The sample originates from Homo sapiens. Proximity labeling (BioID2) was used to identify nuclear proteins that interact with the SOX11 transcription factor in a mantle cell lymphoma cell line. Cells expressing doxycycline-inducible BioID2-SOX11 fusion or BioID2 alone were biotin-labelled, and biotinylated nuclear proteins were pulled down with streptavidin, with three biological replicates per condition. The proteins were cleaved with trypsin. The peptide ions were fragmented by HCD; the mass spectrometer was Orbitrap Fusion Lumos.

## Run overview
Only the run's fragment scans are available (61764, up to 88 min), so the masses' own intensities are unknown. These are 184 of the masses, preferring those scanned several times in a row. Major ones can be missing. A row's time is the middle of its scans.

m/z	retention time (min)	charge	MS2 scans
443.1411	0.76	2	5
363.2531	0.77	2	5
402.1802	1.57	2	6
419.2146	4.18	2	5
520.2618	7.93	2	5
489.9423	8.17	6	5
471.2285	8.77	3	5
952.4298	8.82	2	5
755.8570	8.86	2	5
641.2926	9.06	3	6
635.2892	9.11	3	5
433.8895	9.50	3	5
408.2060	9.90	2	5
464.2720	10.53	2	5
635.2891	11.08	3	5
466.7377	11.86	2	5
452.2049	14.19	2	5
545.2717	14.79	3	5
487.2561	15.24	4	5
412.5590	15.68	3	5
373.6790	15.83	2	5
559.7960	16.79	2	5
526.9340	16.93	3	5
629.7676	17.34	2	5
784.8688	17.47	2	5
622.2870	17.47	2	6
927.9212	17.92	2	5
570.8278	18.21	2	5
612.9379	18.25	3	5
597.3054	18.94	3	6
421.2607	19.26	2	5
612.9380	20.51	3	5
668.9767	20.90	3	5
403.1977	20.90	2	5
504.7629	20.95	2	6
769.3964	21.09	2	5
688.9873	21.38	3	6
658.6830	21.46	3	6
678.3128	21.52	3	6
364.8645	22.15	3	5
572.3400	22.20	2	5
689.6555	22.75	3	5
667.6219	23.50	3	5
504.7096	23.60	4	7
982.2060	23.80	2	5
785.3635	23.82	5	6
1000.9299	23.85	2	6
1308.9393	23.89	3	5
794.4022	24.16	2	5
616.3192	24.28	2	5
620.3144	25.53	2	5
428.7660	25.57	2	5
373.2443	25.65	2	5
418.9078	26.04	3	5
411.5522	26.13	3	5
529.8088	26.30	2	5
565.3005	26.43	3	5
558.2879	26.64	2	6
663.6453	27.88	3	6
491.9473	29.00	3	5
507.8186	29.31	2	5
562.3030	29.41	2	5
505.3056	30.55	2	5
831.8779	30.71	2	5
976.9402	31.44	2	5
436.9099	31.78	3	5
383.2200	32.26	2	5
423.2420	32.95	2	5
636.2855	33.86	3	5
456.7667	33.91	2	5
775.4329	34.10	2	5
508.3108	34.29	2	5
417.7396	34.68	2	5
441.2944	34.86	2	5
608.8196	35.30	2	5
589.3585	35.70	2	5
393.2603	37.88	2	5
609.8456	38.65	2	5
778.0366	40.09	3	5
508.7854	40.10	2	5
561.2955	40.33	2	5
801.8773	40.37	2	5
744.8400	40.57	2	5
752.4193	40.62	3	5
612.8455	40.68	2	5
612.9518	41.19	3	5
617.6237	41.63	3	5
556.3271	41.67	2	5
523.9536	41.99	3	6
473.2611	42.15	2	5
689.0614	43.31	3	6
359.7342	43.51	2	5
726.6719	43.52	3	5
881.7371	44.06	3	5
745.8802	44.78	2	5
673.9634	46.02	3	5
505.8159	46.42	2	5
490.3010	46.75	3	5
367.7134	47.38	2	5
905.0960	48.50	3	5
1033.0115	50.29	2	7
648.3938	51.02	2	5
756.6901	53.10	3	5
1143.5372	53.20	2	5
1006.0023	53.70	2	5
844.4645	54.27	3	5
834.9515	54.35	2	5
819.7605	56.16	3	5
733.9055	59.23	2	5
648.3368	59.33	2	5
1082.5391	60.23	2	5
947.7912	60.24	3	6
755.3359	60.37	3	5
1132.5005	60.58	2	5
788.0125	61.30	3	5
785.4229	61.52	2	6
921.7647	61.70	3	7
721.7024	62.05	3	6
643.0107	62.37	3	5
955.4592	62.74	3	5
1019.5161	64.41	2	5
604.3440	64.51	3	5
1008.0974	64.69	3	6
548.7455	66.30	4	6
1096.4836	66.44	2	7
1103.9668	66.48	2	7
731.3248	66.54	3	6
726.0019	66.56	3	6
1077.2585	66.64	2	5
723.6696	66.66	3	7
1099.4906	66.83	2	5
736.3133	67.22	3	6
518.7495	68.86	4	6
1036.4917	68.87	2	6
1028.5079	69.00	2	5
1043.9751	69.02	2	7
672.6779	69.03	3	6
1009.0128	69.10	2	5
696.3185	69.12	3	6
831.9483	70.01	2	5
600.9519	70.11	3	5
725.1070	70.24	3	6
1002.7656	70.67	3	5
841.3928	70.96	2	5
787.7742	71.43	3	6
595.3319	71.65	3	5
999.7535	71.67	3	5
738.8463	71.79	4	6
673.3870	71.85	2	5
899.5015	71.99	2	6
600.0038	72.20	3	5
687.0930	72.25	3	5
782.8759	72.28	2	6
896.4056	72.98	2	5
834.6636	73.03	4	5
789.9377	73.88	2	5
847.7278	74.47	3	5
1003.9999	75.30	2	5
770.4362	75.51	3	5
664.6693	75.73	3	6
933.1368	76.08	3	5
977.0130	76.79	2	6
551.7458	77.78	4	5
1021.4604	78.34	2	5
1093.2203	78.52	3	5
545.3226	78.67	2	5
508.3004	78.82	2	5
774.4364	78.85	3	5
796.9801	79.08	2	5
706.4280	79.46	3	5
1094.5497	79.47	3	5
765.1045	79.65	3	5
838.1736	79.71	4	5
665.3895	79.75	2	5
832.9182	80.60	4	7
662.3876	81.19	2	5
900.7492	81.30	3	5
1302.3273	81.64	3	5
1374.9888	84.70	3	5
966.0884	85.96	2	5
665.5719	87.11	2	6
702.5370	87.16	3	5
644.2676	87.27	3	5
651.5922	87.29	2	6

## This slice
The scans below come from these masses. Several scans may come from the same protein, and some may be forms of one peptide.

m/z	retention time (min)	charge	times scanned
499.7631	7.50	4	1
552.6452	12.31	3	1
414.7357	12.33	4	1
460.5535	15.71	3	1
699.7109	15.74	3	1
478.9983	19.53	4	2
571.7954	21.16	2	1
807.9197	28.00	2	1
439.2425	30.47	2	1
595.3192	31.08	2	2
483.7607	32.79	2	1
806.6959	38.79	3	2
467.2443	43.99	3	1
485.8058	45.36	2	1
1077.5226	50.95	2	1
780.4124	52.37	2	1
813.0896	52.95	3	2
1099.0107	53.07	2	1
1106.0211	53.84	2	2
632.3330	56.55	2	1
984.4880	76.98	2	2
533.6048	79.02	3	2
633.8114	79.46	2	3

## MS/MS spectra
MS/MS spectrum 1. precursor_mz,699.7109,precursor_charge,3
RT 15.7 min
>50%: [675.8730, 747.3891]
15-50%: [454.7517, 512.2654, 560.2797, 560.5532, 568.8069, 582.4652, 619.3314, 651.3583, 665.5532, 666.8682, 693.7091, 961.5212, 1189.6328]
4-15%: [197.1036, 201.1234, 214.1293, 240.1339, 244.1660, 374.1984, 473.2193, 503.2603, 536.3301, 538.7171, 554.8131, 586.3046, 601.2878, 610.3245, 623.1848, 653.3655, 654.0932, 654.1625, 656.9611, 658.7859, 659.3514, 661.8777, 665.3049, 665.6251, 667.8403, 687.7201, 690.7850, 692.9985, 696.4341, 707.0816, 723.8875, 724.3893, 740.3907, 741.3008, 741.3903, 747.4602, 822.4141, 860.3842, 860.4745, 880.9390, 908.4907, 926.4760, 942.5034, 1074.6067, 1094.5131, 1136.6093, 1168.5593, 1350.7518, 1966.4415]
Putative peptide: GRPPKDEKDLTIPESSTVK
P(correct): 99%
Protein: Cytokine-like nuclear factor N-PAC (GLYR1, Q49A26)
What each peak is: 197.1036 = b2-NH3; 201.1234 = int(TV); 214.1293 = b2; 374.1984 = y7++; 454.7517 = b8++; 503.2603 = b9-H2O++; 512.2654 = b9++; 536.3301 = b5; 568.8069 = b10++; 601.2878 = int(PESSTV); 610.3245 = b11-H2O++; 619.3314 = b11++; 651.3583 = b6; 666.8682 = b12-H2O++; 675.8730 = b12++; 693.7091 = precursor-H2O+++; 723.8875 = y13++; 724.3893 = y13++ 13C; 747.3891 = y7; 860.4745 = y8; 908.4907 = b8; 926.4760 = b17++; 942.5034 = y17++; 961.5212 = y9; 1074.6067 = y10; 1136.6093 = b10; 1189.6328 = y11

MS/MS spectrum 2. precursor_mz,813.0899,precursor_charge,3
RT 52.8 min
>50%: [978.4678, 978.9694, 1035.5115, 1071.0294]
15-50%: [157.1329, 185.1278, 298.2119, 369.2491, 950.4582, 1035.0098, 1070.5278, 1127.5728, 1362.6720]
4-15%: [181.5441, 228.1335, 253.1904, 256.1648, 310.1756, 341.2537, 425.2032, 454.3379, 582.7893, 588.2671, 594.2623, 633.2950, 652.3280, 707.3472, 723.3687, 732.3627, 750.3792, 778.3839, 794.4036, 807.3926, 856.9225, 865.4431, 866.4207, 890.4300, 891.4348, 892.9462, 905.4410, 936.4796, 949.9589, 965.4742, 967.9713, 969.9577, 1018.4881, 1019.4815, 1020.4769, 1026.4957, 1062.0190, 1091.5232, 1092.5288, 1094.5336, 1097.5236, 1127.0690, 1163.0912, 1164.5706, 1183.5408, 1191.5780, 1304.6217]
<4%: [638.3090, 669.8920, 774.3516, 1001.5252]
Putative peptide: LAIALGDAVNHPTPMAAAANEVYK
P(correct): 99%
Protein: Cytokine-like nuclear factor N-PAC (GLYR1, Q49A26)
What each peak is: 157.1329 = a2; 185.1278 = b2; 256.1648 = int(AIA); 298.2119 = b3; 310.1756 = y2; 341.2537 = a4; 369.2491 = b4; 582.7893 = y11++; 652.3280 = y5; 723.3687 = y6; 794.4036 = y7; 807.3926 = y15++; 856.9225 = y16++; 865.4431 = y8; 936.4796 = y9; 949.9589 = y18++; 950.4582 = y18++ 13C; 969.9577 = y19-NH3++; 978.4678 = y19++; 978.9694 = y19++ 13C; 1026.4957 = y20-NH3++; 1035.0098 = y20++; 1035.5115 = y20++ 13C; 1062.0190 = y21-NH3++; 1070.5278 = y21++; 1071.0294 = y21++ 13C; 1127.0690 = y22++; 1164.5706 = y11; 1362.6720 = y13

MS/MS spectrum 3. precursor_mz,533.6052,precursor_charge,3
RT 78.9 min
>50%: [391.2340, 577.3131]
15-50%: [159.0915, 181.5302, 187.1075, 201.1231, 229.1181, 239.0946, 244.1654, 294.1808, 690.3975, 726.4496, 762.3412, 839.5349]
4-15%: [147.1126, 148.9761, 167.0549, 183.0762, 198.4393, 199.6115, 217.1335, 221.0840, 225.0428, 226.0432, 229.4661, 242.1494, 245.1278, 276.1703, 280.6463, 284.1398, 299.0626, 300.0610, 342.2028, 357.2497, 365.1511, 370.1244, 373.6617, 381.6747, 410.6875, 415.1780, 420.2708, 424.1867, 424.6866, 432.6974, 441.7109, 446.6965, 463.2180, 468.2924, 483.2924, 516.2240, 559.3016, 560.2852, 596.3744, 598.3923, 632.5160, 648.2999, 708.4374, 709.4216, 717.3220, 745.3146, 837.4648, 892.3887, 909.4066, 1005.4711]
Putative peptide: FK(+58.01)EANNFLWPFK
P(correct): 70%
Lower-ranked matches: another sequence or form [30%]
Protein: Large ribosomal subunit protein uL30 (RPL7, P18124), if the peptide is right
What each peak is: 147.1126 = y1; 159.0915 = immonium W; 217.1335 = int(PF-CO); 245.1278 = int(PF); 276.1703 = y2-H2O; 280.6463 = y4-NH3++; 284.1398 = int(WP); 294.1808 = y2; 381.6747 = b6++; 391.2340 = y3; 446.6965 = b7-NH3++; 463.2180 = b3; 559.3016 = y4-H2O; 560.2852 = y4-NH3; 577.3131 = y4; 648.2999 = b5; 690.3975 = y5; 745.3146 = b6-NH3; 762.3412 = b6; 837.4648 = y6; 892.3887 = b7-NH3; 909.4066 = b7; 1005.4711 = b8-NH3

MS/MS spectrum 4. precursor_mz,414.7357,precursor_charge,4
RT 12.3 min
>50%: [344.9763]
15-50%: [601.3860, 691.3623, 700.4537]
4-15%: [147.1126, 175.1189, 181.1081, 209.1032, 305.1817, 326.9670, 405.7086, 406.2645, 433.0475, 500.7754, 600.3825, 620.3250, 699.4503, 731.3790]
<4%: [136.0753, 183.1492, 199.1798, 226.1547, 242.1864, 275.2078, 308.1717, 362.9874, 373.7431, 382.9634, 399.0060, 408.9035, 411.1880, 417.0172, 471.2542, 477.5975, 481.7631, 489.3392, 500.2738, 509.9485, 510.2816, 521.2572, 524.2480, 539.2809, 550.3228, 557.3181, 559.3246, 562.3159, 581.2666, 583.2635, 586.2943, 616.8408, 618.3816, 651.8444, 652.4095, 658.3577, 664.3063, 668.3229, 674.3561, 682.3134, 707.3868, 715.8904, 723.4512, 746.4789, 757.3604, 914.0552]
Putative peptide: KPPTDEELKETIKK
P(correct): 99%
Protein: Protein DEK (DEK, P35659)
What each peak is: 147.1126 = y1; 226.1547 = b2; 275.2078 = y2; 373.7431 = y6++; 411.1880 = int(PPTD); 477.5975 = y12+++; 489.3392 = y4; 500.2738 = int(EELK); 509.9485 = y13+++; 510.2816 = y13+++ 13C; 539.2809 = b5; 550.3228 = y9-H2O++; 559.3246 = y9++; 616.8408 = y10++; 618.3816 = y5; 658.3577 = y11-H2O++; 668.3229 = b6; 691.3623 = b12++; 715.8904 = y12++; 746.4789 = y6
Probable co-eluting peptide: HAVSEGTK (2+, m/z 414.71): 209.1032 = b2; 305.1817 = y3; 308.1717 = b3; 521.2572 = y5; 524.2480 = b5; 581.2666 = b6; 620.3250 = y6; 682.3134 = b7

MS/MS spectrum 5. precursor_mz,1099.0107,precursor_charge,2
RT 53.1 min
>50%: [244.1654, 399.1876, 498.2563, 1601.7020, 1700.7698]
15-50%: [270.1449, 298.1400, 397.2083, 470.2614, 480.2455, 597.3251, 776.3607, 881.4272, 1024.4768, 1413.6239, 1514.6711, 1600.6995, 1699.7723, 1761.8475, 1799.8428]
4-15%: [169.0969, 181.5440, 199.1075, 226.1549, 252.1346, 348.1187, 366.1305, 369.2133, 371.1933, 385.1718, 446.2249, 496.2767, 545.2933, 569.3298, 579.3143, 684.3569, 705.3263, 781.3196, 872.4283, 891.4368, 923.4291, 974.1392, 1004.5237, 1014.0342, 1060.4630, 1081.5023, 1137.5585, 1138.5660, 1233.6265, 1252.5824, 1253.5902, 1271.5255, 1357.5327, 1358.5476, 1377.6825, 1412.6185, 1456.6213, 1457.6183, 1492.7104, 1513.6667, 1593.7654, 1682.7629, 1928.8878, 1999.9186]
Putative peptide: TPAEVVSTC(+57.02)DITFAC(+57.02)VSDPK
P(correct): 99%
Protein: Cytokine-like nuclear factor N-PAC (GLYR1, Q49A26)
What each peak is: 169.0969 = int(PA); 199.1075 = b2; 226.1549 = y2-H2O; 244.1654 = y2; 252.1346 = b3-H2O; 270.1449 = b3; 298.1400 = int(PAE); 371.1933 = a4; 397.2083 = int(PAEV); 399.1876 = b4; 446.2249 = y4; 470.2614 = a5; 480.2455 = b5-H2O; 496.2767 = int(PAEVV); 498.2563 = b5; 545.2933 = y5; 569.3298 = a6; 579.3143 = b6-H2O; 597.3251 = b6; 684.3569 = b7; 705.3263 = y6; 776.3607 = y7; 923.4291 = y8; 1024.4768 = y9; 1060.4630 = b10; 1137.5585 = y10; 1138.5660 = y10 13C; 1252.5824 = y11; 1253.5902 = y11 13C; 1412.6185 = y12; 1492.7104 = b14; 1513.6667 = y13; 1600.6995 = y14; 1699.7723 = y15

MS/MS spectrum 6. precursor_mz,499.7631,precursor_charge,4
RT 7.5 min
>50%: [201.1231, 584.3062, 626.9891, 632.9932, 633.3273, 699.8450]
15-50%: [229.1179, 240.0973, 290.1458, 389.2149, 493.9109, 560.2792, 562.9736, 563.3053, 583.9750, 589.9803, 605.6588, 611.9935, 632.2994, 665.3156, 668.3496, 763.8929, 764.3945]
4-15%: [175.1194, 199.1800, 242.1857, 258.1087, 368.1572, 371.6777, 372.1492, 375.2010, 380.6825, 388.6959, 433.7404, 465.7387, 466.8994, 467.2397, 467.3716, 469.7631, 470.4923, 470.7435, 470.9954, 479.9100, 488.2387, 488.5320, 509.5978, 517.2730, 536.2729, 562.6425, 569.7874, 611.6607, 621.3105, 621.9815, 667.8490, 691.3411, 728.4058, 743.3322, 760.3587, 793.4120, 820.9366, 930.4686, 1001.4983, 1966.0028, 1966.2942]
Putative peptide: VEQLKPYHAHKEEM(+15.99)IK
P(correct): 99%
Protein: Cytokine-like nuclear factor N-PAC (GLYR1, Q49A26)
What each peak is: 201.1231 = a2; 229.1179 = b2; 242.1857 = y2-H2O; 388.6959 = y6-NH3++; 389.2149 = int(KPY); 433.7404 = y7-CH4SO++; 465.7387 = y7++; 466.8994 = y11+++; 509.5978 = y12+++; 536.2729 = y4; 569.7874 = y9++; 589.9803 = y14+++; 632.9932 = y15+++; 633.3273 = y15+++ 13C; 665.3156 = y5; 667.8490 = y11-CH4SO++; 668.3496 = y11-CH4SO++ 13C; 699.8450 = y11++; 763.8929 = y12++; 764.3945 = y12++ 13C; 793.4120 = y6; 930.4686 = y7

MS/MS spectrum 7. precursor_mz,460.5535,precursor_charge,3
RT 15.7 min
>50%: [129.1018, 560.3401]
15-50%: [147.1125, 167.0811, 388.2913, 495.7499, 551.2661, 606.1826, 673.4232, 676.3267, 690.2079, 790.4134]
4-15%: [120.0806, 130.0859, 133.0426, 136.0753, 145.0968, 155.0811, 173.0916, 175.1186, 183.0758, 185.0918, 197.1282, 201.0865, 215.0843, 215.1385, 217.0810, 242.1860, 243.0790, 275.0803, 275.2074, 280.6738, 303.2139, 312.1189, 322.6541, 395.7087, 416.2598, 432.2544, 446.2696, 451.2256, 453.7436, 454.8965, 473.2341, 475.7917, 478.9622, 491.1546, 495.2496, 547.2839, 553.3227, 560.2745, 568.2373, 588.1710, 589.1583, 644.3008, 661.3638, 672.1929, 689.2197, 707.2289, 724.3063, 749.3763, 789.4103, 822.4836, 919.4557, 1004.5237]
Putative peptide: C(+57.02)NTDDTIGDLKK
P(correct): 99%
Protein: Ubiquitin-like protein 5 (UBL5, Q9BZL1)
What each peak is: 129.1018 = y1-H2O; 130.0859 = y1-NH3; 133.0426 = a1; 147.1125 = y1; 275.0803 = b2; 275.2074 = y2; 280.6738 = y5++; 388.2913 = y3; 491.1546 = b4; 560.3401 = y5; 588.1710 = b5-H2O; 589.1583 = b5-NH3; 606.1826 = b5; 673.4232 = y6; 689.2197 = b6-H2O; 690.2079 = b6-NH3; 707.2289 = b6; 1004.5237 = y9

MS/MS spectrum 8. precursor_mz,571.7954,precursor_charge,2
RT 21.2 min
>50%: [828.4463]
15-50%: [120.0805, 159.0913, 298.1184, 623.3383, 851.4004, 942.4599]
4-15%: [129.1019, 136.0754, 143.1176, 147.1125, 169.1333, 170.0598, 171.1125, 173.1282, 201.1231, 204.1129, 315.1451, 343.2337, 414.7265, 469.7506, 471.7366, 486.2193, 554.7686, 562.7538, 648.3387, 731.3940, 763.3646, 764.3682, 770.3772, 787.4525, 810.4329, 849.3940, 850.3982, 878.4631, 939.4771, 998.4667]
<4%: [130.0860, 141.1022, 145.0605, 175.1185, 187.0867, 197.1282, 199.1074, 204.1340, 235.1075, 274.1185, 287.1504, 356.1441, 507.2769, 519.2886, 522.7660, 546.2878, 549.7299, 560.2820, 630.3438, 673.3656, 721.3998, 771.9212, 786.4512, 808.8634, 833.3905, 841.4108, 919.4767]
Putative peptide: WQPTASEPVK
P(correct): 99%
Protein: Cytokine-like nuclear factor N-PAC (GLYR1, Q49A26)
What each peak is: 129.1019 = y1-H2O; 130.0860 = y1-NH3; 147.1125 = y1; 159.0913 = immonium W; 287.1504 = a2; 298.1184 = b2-NH3; 315.1451 = b2; 343.2337 = y3; 414.7265 = y8++; 469.7506 = y9-H2O++; 486.2193 = int(PTASE); 630.3438 = y6; 731.3940 = y7; 810.4329 = y8-H2O; 828.4463 = y8; 939.4771 = y9-NH3

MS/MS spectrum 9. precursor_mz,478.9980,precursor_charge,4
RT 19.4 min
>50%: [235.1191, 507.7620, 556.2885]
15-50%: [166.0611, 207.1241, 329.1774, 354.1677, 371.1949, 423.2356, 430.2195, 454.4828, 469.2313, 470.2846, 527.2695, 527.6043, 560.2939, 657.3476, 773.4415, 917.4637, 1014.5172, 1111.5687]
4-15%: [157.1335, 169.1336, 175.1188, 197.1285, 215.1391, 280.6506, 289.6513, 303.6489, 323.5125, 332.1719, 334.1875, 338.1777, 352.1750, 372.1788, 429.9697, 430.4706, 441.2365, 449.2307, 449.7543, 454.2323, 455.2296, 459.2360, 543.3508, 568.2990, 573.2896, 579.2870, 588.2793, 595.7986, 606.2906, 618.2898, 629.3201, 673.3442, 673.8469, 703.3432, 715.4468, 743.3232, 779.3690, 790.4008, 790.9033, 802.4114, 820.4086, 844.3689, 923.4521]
Putative peptide: VPHPHPHPPPYPHFTR
P(correct): 99%
Protein: Scaffold attachment factor B2 (SAFB2, Q14151)
What each peak is: 169.1336 = a2; 175.1188 = y1; 197.1285 = b2; 207.1241 = int(PH-CO); 235.1191 = int(PH); 280.6506 = y4++; 329.1774 = y5++; 332.1719 = int(PHP); 334.1875 = b3; 371.1949 = y9+++; 372.1788 = int(HPH); 423.2356 = y3; 429.9697 = y14++++; 449.2307 = y11+++; 454.2323 = y15++++; 454.4828 = y15++++ 13C; 455.2296 = int(PPPY); 459.2360 = y7++; 469.2313 = int(PHPH); 507.7620 = y8++; 527.2695 = y13+++; 527.6043 = y13+++ 13C; 556.2885 = y9++; 560.2939 = y4; 568.2990 = b5; 657.3476 = y5; 673.3442 = y11++; 673.8469 = y11++ 13C; 703.3432 = int(PHPHPH); 790.4008 = y13++; 790.9033 = y13++ 13C; 802.4114 = b7; 820.4086 = y6; 917.4637 = y7; 1014.5172 = y8; 1111.5687 = y9

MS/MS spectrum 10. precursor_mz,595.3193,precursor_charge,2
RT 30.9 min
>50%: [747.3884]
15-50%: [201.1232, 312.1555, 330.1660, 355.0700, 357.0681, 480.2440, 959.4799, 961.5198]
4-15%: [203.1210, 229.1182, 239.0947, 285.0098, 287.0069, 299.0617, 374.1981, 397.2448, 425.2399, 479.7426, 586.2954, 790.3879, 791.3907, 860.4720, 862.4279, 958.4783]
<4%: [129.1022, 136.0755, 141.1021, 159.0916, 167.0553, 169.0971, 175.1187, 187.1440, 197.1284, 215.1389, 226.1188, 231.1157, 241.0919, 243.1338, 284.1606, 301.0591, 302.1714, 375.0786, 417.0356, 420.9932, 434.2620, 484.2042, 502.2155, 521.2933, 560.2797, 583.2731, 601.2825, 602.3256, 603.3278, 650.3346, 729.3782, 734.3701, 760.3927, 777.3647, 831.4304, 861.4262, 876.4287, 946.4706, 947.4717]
Against scan 1, this peptide measures about 907.49 Da lighter. Shared peaks include that scan's y7, y7++, y8 and y9. Moved by the same mass: scan 1's b10 to 229.1182 (b2 here).
Putative peptide: DLTIPESSTVK
P(correct): 99%
Protein: Cytokine-like nuclear factor N-PAC (GLYR1, Q49A26)
What each peak is: 129.1022 = y1-H2O; 187.1440 = int(LT-CO); 197.1284 = int(LT-H2O); 201.1232 = a2; 215.1389 = int(LT); 229.1182 = b2; 302.1714 = a3; 312.1555 = b3-H2O; 330.1660 = b3; 374.1981 = y7++; 425.2399 = b4-H2O; 434.2620 = y4; 502.2155 = int(PESST); 521.2933 = y5; 601.2825 = int(PESSTV); 650.3346 = y6; 729.3782 = y7-H2O; 747.3884 = y7; 860.4720 = y8; 961.5198 = y9
Probable co-eluting peptide: MVPAGMGAGLER (2+, m/z 594.80): 175.1187 = y1; 231.1157 = b2; 602.3256 = y6; 790.3879 = y8; 861.4262 = y9; 958.4783 = y10

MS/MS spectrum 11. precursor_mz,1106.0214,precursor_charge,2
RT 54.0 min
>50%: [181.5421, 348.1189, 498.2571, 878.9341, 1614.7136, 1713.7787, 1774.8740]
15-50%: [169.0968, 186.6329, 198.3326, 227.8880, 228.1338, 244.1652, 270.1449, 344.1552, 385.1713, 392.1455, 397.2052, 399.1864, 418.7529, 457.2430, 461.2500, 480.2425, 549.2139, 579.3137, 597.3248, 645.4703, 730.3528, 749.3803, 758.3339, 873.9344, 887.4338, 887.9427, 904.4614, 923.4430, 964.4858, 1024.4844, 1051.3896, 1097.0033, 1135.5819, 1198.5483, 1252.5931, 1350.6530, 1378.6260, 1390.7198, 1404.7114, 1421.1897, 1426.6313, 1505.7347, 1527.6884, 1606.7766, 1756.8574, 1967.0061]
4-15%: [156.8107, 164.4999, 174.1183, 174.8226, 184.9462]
Relative to scan 5, this peptide measures about 14.02 Da heavier. The peaks in common include scan 5's b3, b4, b5, b6, y2, y8, y9 and y11. Moved by the same mass: scan 5's y12 to 1426.6313, y13 to 1527.6884, y14 to 1614.7136, y15 to 1713.7787.
Putative peptide: TPAEVVSTC(+71.04)DITFAC(+57.02)VSDPK
P(correct): 90%
Protein: Cytokine-like nuclear factor N-PAC (GLYR1, Q49A26)
What each peak is: 244.1652 = y2; 270.1449 = b3; 397.2052 = int(PAEV); 399.1864 = b4; 480.2425 = b5-H2O; 498.2571 = b5; 579.3137 = b6-H2O; 597.3248 = b6; 923.4430 = y8; 1024.4844 = y9; 1097.0033 = precursor-H2O++; 1252.5931 = y11; 1426.6313 = y12; 1527.6884 = y13; 1614.7136 = y14; 1713.7787 = y15

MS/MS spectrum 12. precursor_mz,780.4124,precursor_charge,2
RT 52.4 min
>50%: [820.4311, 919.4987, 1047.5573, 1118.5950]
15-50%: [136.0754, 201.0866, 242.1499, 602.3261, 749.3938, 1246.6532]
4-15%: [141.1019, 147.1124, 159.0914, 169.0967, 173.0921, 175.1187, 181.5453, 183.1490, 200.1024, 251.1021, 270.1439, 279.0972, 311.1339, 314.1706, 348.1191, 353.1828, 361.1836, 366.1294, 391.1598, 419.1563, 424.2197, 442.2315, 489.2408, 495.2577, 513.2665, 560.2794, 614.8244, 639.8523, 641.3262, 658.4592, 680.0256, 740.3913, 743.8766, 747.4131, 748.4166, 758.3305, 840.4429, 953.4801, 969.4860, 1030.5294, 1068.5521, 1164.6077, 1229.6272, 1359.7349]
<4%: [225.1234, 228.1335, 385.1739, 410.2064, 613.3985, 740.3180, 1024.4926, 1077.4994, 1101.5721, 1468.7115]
Putative peptide: AELQAQVAFLQGER
P(correct): 99%
Protein: Striatin-4 (STRN4, Q9NRL3)
What each peak is: 173.0921 = a2; 175.1187 = y1; 200.1024 = int(QA); 201.0866 = b2; 228.1335 = int(QV); 242.1499 = int(LQ); 314.1706 = b3; 361.1836 = y3; 424.2197 = b4-H2O; 442.2315 = b4; 489.2408 = y4; 495.2577 = b5-H2O; 513.2665 = b5; 602.3261 = y5; 614.8244 = y11-H2O++; 641.3262 = b6; 740.3913 = b7; 749.3938 = y6; 820.4311 = y7; 919.4987 = y8; 1030.5294 = y9-NH3; 1047.5573 = y9; 1101.5721 = y10-NH3; 1118.5950 = y10; 1229.6272 = y11-NH3; 1246.6532 = y11; 1359.7349 = y12

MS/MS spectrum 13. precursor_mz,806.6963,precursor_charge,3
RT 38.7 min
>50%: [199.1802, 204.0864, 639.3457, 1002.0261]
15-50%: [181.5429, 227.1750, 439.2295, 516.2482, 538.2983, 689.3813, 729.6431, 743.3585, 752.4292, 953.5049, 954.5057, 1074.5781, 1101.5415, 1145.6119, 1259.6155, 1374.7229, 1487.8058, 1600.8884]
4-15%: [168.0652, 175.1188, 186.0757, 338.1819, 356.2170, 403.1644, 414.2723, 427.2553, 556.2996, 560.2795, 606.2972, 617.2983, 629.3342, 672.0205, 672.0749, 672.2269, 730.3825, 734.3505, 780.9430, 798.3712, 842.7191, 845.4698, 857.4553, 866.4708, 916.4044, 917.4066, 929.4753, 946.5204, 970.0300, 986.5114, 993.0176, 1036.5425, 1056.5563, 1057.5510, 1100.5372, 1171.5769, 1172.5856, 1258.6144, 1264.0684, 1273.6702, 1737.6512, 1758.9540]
Putative peptide: LIEAEDNMNC(+57.02)QM(+15.99)SNITVTYR
P(correct): 99%
Protein: Small nuclear ribonucleoprotein Sm D3 (SNRPD3, P62318)
What each peak is: 175.1188 = y1; 199.1802 = a2; 227.1750 = b2; 338.1819 = y2; 356.2170 = b3; 427.2553 = b4; 439.2295 = y3; 538.2983 = y4; 556.2996 = b5; 639.3457 = y5; 752.4292 = y6; 866.4708 = y7; 916.4044 = b8; 953.5049 = y8; 954.5057 = y8 13C; 1036.5425 = y9-CH4SO; 1100.5372 = y9; 1101.5415 = y9 13C

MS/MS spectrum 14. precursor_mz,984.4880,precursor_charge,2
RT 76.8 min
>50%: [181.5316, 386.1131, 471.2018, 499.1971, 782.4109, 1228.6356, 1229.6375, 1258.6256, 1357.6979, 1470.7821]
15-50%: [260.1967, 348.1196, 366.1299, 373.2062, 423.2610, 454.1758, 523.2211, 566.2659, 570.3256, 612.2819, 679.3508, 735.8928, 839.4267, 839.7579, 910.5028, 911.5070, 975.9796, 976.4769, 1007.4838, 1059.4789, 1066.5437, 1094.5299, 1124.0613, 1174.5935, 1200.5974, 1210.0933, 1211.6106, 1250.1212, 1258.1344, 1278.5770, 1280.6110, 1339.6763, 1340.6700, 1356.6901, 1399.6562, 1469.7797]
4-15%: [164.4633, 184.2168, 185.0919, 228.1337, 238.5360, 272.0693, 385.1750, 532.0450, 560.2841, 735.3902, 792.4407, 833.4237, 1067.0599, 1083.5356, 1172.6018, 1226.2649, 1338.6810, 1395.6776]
Putative peptide: C(+57.02)Q(-17.03)NILQGNFKPDFYLK
P(correct): 55%
Lower-ranked matches: C(+57.02)QN(-17.03)ILQGNFKPDFYLK [20%]; another sequence or form [25%]
Protein: Cytokine-like nuclear factor N-PAC (GLYR1, Q49A26), if the peptide is right
What each peak is (best match): 260.1967 = y2; 272.0693 = b2; 386.1131 = b3; 423.2610 = y3; 471.2018 = a4; 499.1971 = b4; 523.2211 = int(PDFY); 570.3256 = y4; 612.2819 = b5; 735.3902 = y12++; 782.4109 = y6; 910.5028 = y7; 975.9796 = precursor-NH3++; 976.4769 = precursor-NH3++ 13C; 1211.6106 = y10-NH3; 1228.6356 = y10; 1338.6810 = y11-H2O; 1339.6763 = y11-NH3; 1356.6901 = y11; 1469.7797 = y12

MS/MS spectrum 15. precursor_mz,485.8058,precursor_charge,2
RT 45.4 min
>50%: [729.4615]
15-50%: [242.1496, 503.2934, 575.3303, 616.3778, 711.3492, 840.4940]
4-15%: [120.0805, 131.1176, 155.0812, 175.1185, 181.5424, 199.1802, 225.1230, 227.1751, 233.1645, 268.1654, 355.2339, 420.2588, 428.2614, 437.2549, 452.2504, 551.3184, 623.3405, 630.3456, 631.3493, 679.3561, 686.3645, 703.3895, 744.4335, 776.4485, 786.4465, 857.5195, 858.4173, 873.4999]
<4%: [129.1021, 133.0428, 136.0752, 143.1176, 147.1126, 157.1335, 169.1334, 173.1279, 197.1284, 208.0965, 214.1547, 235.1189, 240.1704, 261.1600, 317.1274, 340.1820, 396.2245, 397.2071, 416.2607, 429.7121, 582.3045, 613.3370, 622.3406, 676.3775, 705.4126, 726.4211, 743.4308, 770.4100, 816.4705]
Putative peptide: LQLLSQIR
P(correct): 99%
Protein: Cysteine-rich protein 2-binding protein (KAT14, Q9H8E8)
What each peak is: 175.1185 = y1; 199.1802 = int(LL-CO); 214.1547 = a2; 225.1230 = b2-NH3; 227.1751 = int(LL); 242.1496 = b2; 355.2339 = b3; 416.2607 = y3; 420.2588 = y7-H2O++; 503.2934 = y4; 616.3778 = y5; 729.4615 = y6; 840.4940 = y7-NH3; 857.5195 = y7

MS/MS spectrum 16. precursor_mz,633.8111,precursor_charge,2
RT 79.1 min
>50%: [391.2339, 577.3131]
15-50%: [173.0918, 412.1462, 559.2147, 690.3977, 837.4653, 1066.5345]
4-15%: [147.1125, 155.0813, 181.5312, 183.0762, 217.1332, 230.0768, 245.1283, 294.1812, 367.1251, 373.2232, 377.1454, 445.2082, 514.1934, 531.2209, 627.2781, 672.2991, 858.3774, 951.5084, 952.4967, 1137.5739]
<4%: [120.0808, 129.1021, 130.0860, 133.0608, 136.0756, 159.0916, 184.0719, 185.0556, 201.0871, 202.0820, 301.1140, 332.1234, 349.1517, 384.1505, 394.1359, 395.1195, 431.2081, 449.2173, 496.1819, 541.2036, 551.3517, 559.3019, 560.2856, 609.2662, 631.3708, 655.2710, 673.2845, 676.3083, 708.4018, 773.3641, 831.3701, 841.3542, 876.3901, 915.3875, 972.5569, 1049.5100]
Putative peptide: EAN(+0.98)NFLWPFK
P(correct): 50%
Lower-ranked matches: EANN(+0.98)FLWPFK [50%]
Protein: Large ribosomal subunit protein uL30 (RPL7, P18124)
What each peak is (best match): 120.0808 = immonium F; 129.1021 = y1-H2O; 130.0860 = y1-NH3; 147.1125 = y1; 159.0916 = immonium W; 173.0918 = a2; 183.0762 = b2-H2O; 201.0871 = b2; 202.0820 = int(N(+0.98)N-CO); 217.1332 = int(PF-CO); 230.0768 = int(N(+0.98)N); 245.1283 = int(PF); 294.1812 = y2; 301.1140 = int(AN(+0.98)N); 373.2232 = y3-H2O; 377.1454 = int(N(+0.98)NF); 391.2339 = y3; 412.1462 = b4-H2O; 431.2081 = int(WPF); 559.2147 = b5-H2O; 559.3019 = y4-H2O; 560.2856 = y4-NH3; 577.3131 = y4; 672.2991 = b6-H2O; 673.2845 = b6-NH3; 690.3977 = y5; 837.4653 = y6; 858.3774 = b7-H2O; 876.3901 = b7; 951.5084 = y7; 1049.5100 = y8-NH3; 1066.5345 = y8; 1137.5739 = y9

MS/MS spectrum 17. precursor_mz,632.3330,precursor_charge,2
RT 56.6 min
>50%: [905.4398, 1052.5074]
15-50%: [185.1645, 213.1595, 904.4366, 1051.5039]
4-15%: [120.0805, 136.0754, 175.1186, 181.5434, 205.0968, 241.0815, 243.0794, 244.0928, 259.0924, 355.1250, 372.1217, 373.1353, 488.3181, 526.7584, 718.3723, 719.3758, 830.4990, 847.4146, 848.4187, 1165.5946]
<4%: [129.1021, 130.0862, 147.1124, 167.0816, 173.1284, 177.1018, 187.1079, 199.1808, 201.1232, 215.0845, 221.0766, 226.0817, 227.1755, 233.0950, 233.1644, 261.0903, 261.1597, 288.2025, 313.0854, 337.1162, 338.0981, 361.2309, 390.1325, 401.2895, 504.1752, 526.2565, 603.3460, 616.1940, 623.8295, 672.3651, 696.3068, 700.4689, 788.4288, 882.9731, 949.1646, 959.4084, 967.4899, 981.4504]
Putative peptide: VLFGEDDSLLR
P(correct): 99%
Protein: Ubiquitin carboxyl-terminal hydrolase BAP1 (BAP1, Q92560)
What each peak is: 120.0805 = immonium F; 175.1186 = y1; 185.1645 = a2; 213.1595 = b2; 288.2025 = y2; 401.2895 = y3; 488.3181 = y4; 526.2565 = y9++; 603.3460 = y5; 718.3723 = y6; 847.4146 = y7; 904.4366 = y8; 1051.5039 = y9

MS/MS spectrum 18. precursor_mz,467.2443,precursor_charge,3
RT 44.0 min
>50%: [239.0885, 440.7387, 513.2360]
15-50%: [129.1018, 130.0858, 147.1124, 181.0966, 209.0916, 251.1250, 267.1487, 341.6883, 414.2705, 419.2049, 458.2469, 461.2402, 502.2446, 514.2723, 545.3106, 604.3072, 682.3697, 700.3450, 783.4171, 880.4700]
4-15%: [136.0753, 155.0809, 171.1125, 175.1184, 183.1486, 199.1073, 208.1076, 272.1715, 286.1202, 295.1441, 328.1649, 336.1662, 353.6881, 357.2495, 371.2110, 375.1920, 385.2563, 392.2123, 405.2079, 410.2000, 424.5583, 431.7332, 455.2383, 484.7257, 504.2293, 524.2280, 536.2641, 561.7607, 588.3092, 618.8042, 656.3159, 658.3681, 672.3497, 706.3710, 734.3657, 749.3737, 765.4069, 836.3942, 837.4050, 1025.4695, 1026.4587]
Putative peptide: QPFFPTHMGPIK
P(correct): 99%
Protein: Transcription initiation factor TFIID subunit 1 (TAF1, P21675) (or a close relative)
What each peak is: 129.1018 = y1-H2O; 130.0858 = y1-NH3; 147.1124 = y1; 155.0809 = int(GP); 171.1125 = int(PT-CO); 181.0966 = int(PT-H2O); 199.1073 = int(PT); 208.1076 = b2-H2O; 209.0916 = b2-NH3; 267.1487 = int(FF-CO); 286.1202 = int(MGP); 295.1441 = int(FF); 336.1662 = int(PTH); 341.6883 = y6++; 357.2495 = y3; 392.2123 = y7++; 414.2705 = y4; 419.2049 = b7-H2O++; 424.5583 = y11+++; 431.7332 = y8-H2O++; 440.7387 = y8++; 461.2402 = precursor-H2O+++; 484.7257 = b8-H2O++; 502.2446 = b4-H2O; 513.2360 = b9-H2O++; 514.2723 = y9++; 524.2280 = int(PTHMG); 545.3106 = y5; 561.7607 = b10-H2O++; 682.3697 = y6; 700.3450 = b6-H2O; 765.4069 = y7-H2O; 783.4171 = y7; 837.4050 = b7-H2O; 880.4700 = y8; 1025.4695 = b9-H2O

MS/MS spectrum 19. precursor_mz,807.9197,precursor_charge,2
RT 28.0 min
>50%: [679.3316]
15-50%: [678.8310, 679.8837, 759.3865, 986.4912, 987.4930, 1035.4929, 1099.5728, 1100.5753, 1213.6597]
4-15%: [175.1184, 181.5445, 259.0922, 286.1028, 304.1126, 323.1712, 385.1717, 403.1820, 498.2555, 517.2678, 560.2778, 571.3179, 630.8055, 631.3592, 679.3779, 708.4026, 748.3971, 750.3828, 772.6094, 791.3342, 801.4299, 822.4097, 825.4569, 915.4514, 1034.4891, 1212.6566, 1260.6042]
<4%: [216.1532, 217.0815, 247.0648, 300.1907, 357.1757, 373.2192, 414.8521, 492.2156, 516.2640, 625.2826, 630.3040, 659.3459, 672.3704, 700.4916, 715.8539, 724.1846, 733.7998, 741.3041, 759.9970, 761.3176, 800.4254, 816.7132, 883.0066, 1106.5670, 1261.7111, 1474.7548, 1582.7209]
Putative peptide: TDSVIIADQTPTPTR
P(correct): 99%
Protein: Cyclic AMP-dependent transcription factor ATF-7 (ATF7, P17544)
What each peak is: 175.1184 = y1; 217.0815 = b2; 286.1028 = b3-H2O; 300.1907 = int(SVI); 304.1126 = b3; 373.2192 = y3; 385.1717 = b4-H2O; 403.1820 = b4; 498.2555 = b5-H2O; 516.2640 = b5; 571.3179 = y5; 672.3704 = y6; 748.3971 = y14-H2O++; 800.4254 = y7; 915.4514 = y8; 986.4912 = y9; 1099.5728 = y10; 1212.6566 = y11

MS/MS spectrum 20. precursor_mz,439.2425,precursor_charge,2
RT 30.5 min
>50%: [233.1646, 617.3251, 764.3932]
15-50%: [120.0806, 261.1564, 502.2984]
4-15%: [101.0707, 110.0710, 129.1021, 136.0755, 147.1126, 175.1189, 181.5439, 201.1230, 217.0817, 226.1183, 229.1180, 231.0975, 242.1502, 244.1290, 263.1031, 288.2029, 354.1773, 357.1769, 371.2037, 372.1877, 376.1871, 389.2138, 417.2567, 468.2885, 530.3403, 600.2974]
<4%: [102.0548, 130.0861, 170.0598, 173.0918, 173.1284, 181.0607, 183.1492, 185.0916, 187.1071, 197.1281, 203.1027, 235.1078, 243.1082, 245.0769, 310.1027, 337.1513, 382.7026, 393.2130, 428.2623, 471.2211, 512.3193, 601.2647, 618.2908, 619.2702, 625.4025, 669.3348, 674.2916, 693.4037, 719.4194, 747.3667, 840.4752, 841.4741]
Putative peptide: IFDLQNK
P(correct): 99%
Protein: Transcription initiation factor TFIID subunit 1 (TAF1, P21675) (or a close relative)
What each peak is: 101.0707 = immonium Q; 120.0806 = immonium F; 129.1021 = y1-H2O; 130.0861 = y1-NH3; 147.1126 = y1; 201.1230 = int(DL-CO); 229.1180 = int(DL); 233.1646 = a2; 235.1078 = int(FD-CO); 242.1502 = int(LQ); 243.1082 = int(QN); 244.1290 = y2-NH3; 261.1564 = b2; 263.1031 = int(FD); 357.1769 = int(DLQ); 371.2037 = y3-H2O; 372.1877 = y3-NH3; 376.1871 = b3; 382.7026 = y6++; 389.2138 = y3; 471.2211 = int(DLQN); 502.2984 = y4; 600.2974 = b5-NH3; 617.3251 = b5; 747.3667 = y6-NH3; 764.3932 = y6

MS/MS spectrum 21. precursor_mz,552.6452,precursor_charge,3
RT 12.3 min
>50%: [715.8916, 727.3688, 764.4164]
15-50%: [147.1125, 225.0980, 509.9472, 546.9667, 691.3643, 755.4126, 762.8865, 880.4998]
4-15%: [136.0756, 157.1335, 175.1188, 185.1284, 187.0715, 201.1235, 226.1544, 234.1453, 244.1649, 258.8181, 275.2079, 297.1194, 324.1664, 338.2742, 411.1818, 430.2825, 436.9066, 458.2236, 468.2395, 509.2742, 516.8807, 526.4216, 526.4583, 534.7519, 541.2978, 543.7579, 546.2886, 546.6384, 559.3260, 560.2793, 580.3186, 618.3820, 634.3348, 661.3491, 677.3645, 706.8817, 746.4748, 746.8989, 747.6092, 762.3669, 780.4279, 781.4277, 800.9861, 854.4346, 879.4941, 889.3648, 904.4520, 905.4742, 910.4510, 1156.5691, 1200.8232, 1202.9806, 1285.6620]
The same neutral mass as scan 4, at another charge and at about the same time. Shared peaks include scan 4's b12++, y1, y2, y5, y6, y9++, y12++ and y13+++.
Putative peptide: KPPTDEELKETIKK
P(correct): 99%
Protein: Protein DEK (DEK, P35659)
What each peak is: 147.1125 = y1; 226.1544 = b2; 275.2079 = y2; 430.2825 = y7++; 509.9472 = y13+++; 546.6384 = precursor-H2O+++; 546.9667 = precursor-NH3+++; 559.3260 = y9++; 618.3820 = y5; 691.3643 = b12++; 706.8817 = y12-H2O++; 715.8916 = y12++; 746.4748 = y6; 746.8989 = b13-NH3++; 755.4126 = b13++; 764.4164 = y13++; 910.4510 = b8

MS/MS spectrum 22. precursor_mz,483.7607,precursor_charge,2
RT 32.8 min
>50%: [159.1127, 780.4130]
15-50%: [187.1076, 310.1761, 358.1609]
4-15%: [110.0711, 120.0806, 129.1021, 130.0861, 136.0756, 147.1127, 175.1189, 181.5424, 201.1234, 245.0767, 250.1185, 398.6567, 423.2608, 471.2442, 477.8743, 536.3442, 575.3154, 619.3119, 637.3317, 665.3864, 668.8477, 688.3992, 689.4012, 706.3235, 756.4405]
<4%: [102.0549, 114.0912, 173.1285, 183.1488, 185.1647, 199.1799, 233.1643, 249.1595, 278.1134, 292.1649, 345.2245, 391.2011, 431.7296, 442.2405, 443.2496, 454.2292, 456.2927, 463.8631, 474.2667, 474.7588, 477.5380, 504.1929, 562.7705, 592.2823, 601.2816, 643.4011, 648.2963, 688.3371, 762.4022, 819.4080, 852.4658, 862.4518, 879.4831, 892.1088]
Putative peptide: SVN(+0.98)ELIYK
P(correct): 99%
Protein: Large ribosomal subunit protein uL30 (RPL7, P18124)
What each peak is: 102.0549 = immonium E; 129.1021 = y1-H2O; 130.0861 = y1-NH3; 136.0756 = immonium Y; 147.1127 = y1; 159.1127 = a2; 187.1076 = b2; 245.0767 = int(N(+0.98)E); 292.1649 = y2-H2O; 310.1761 = y2; 358.1609 = int(N(+0.98)EL); 423.2608 = y3; 431.7296 = y7-NH3++; 471.2442 = int(N(+0.98)ELI); 474.7588 = precursor-H2O++; 536.3442 = y4; 665.3864 = y5; 762.4022 = y6-H2O; 780.4130 = y6; 862.4518 = y7-NH3; 879.4831 = y7

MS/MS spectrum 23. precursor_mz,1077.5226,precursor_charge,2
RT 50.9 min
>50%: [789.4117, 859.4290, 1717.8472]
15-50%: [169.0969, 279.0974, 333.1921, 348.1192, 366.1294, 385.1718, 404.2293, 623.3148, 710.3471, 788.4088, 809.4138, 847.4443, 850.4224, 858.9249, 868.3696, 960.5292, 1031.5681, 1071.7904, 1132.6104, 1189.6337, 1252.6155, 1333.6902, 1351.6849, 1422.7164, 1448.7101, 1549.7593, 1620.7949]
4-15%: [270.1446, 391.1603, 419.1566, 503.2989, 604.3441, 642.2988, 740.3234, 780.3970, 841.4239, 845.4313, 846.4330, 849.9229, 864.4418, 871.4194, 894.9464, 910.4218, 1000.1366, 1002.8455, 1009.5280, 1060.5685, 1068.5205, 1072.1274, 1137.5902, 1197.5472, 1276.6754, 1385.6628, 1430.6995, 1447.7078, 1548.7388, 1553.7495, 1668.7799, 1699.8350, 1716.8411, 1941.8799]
Putative peptide: LVGSEDMAVDQSIVSPYTSR
P(correct): 99%
Protein: Cysteine-rich protein 2-binding protein (KAT14, Q9H8E8)
What each peak is: 623.3148 = y5; 710.3471 = y6; 809.4138 = y7; 1009.5280 = y9; 1068.5205 = precursor-H2O++; 1137.5902 = y10; 1252.6155 = y11; 1351.6849 = y12; 1422.7164 = y13; 1553.7495 = y14; 1668.7799 = y15; 1941.8799 = y18

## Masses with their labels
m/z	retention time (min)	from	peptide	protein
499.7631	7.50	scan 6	VEQLKPYHAHKEEM(+15.99)IK	GLYR1
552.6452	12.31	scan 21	KPPTDEELKETIKK	DEK
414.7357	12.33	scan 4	KPPTDEELKETIKK	DEK
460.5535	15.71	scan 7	C(+57.02)NTDDTIGDLKK	UBL5
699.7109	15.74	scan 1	GRPPKDEKDLTIPESSTVK	GLYR1
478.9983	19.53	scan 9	VPHPHPHPPPYPHFTR	SAFB2
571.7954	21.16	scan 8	WQPTASEPVK	GLYR1
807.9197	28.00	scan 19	TDSVIIADQTPTPTR	ATF7
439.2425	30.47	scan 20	IFDLQNK	TAF1 (or a close relative)
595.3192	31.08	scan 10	DLTIPESSTVK	GLYR1
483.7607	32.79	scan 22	SVN(+0.98)ELIYK	RPL7
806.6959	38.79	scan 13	LIEAEDNMNC(+57.02)QM(+15.99)SNITVTYR	SNRPD3
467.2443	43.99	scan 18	QPFFPTHMGPIK	TAF1 (or a close relative)
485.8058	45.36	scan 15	LQLLSQIR	KAT14
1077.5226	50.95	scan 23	LVGSEDMAVDQSIVSPYTSR	KAT14
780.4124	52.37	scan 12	AELQAQVAFLQGER	STRN4
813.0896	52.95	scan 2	LAIALGDAVNHPTPMAAAANEVYK	GLYR1
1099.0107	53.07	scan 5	TPAEVVSTC(+57.02)DITFAC(+57.02)VSDPK	GLYR1
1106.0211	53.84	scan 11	TPAEVVSTC(+71.04)DITFAC(+57.02)VSDPK	GLYR1
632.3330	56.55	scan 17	VLFGEDDSLLR	BAP1
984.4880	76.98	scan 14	C(+57.02)Q(-17.03)NILQGNFKPDFYLK (uncertain)	GLYR1, if the peptide is right
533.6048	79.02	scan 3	FK(+58.01)EANNFLWPFK (uncertain)	RPL7, if the peptide is right
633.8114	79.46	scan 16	EAN(+0.98)NFLWPFK (site uncertain)	RPL7

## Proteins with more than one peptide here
- Scans 1, 2, 5, 6, 8, 10 and 11: 6 peptides of Cytokine-like nuclear factor N-PAC (GLYR1, Q49A26). These scans cover residues 57-72, 172-190, 202-211, 316-335 and 509-532 of its 553 residues. Scan 14 may belong here too.
- Scans 15 and 23: 2 peptides of Cysteine-rich protein 2-binding protein (KAT14, Q9H8E8). These scans cover residues 577-596 and 613-620 of its 782 residues.
- Scans 16 and 22: 2 peptides of Large ribosomal subunit protein uL30 (RPL7, P18124). These scans cover residues 149-156 and 203-212 of its 248 residues. Scan 3 may belong here too.
- Scans 18 and 20: 2 peptides of Transcription initiation factor TFIID subunit 1 (TAF1, P21675). These scans cover residues 621-632 and 1090-1096 of its 1893 residues. Each could also come from a close relative.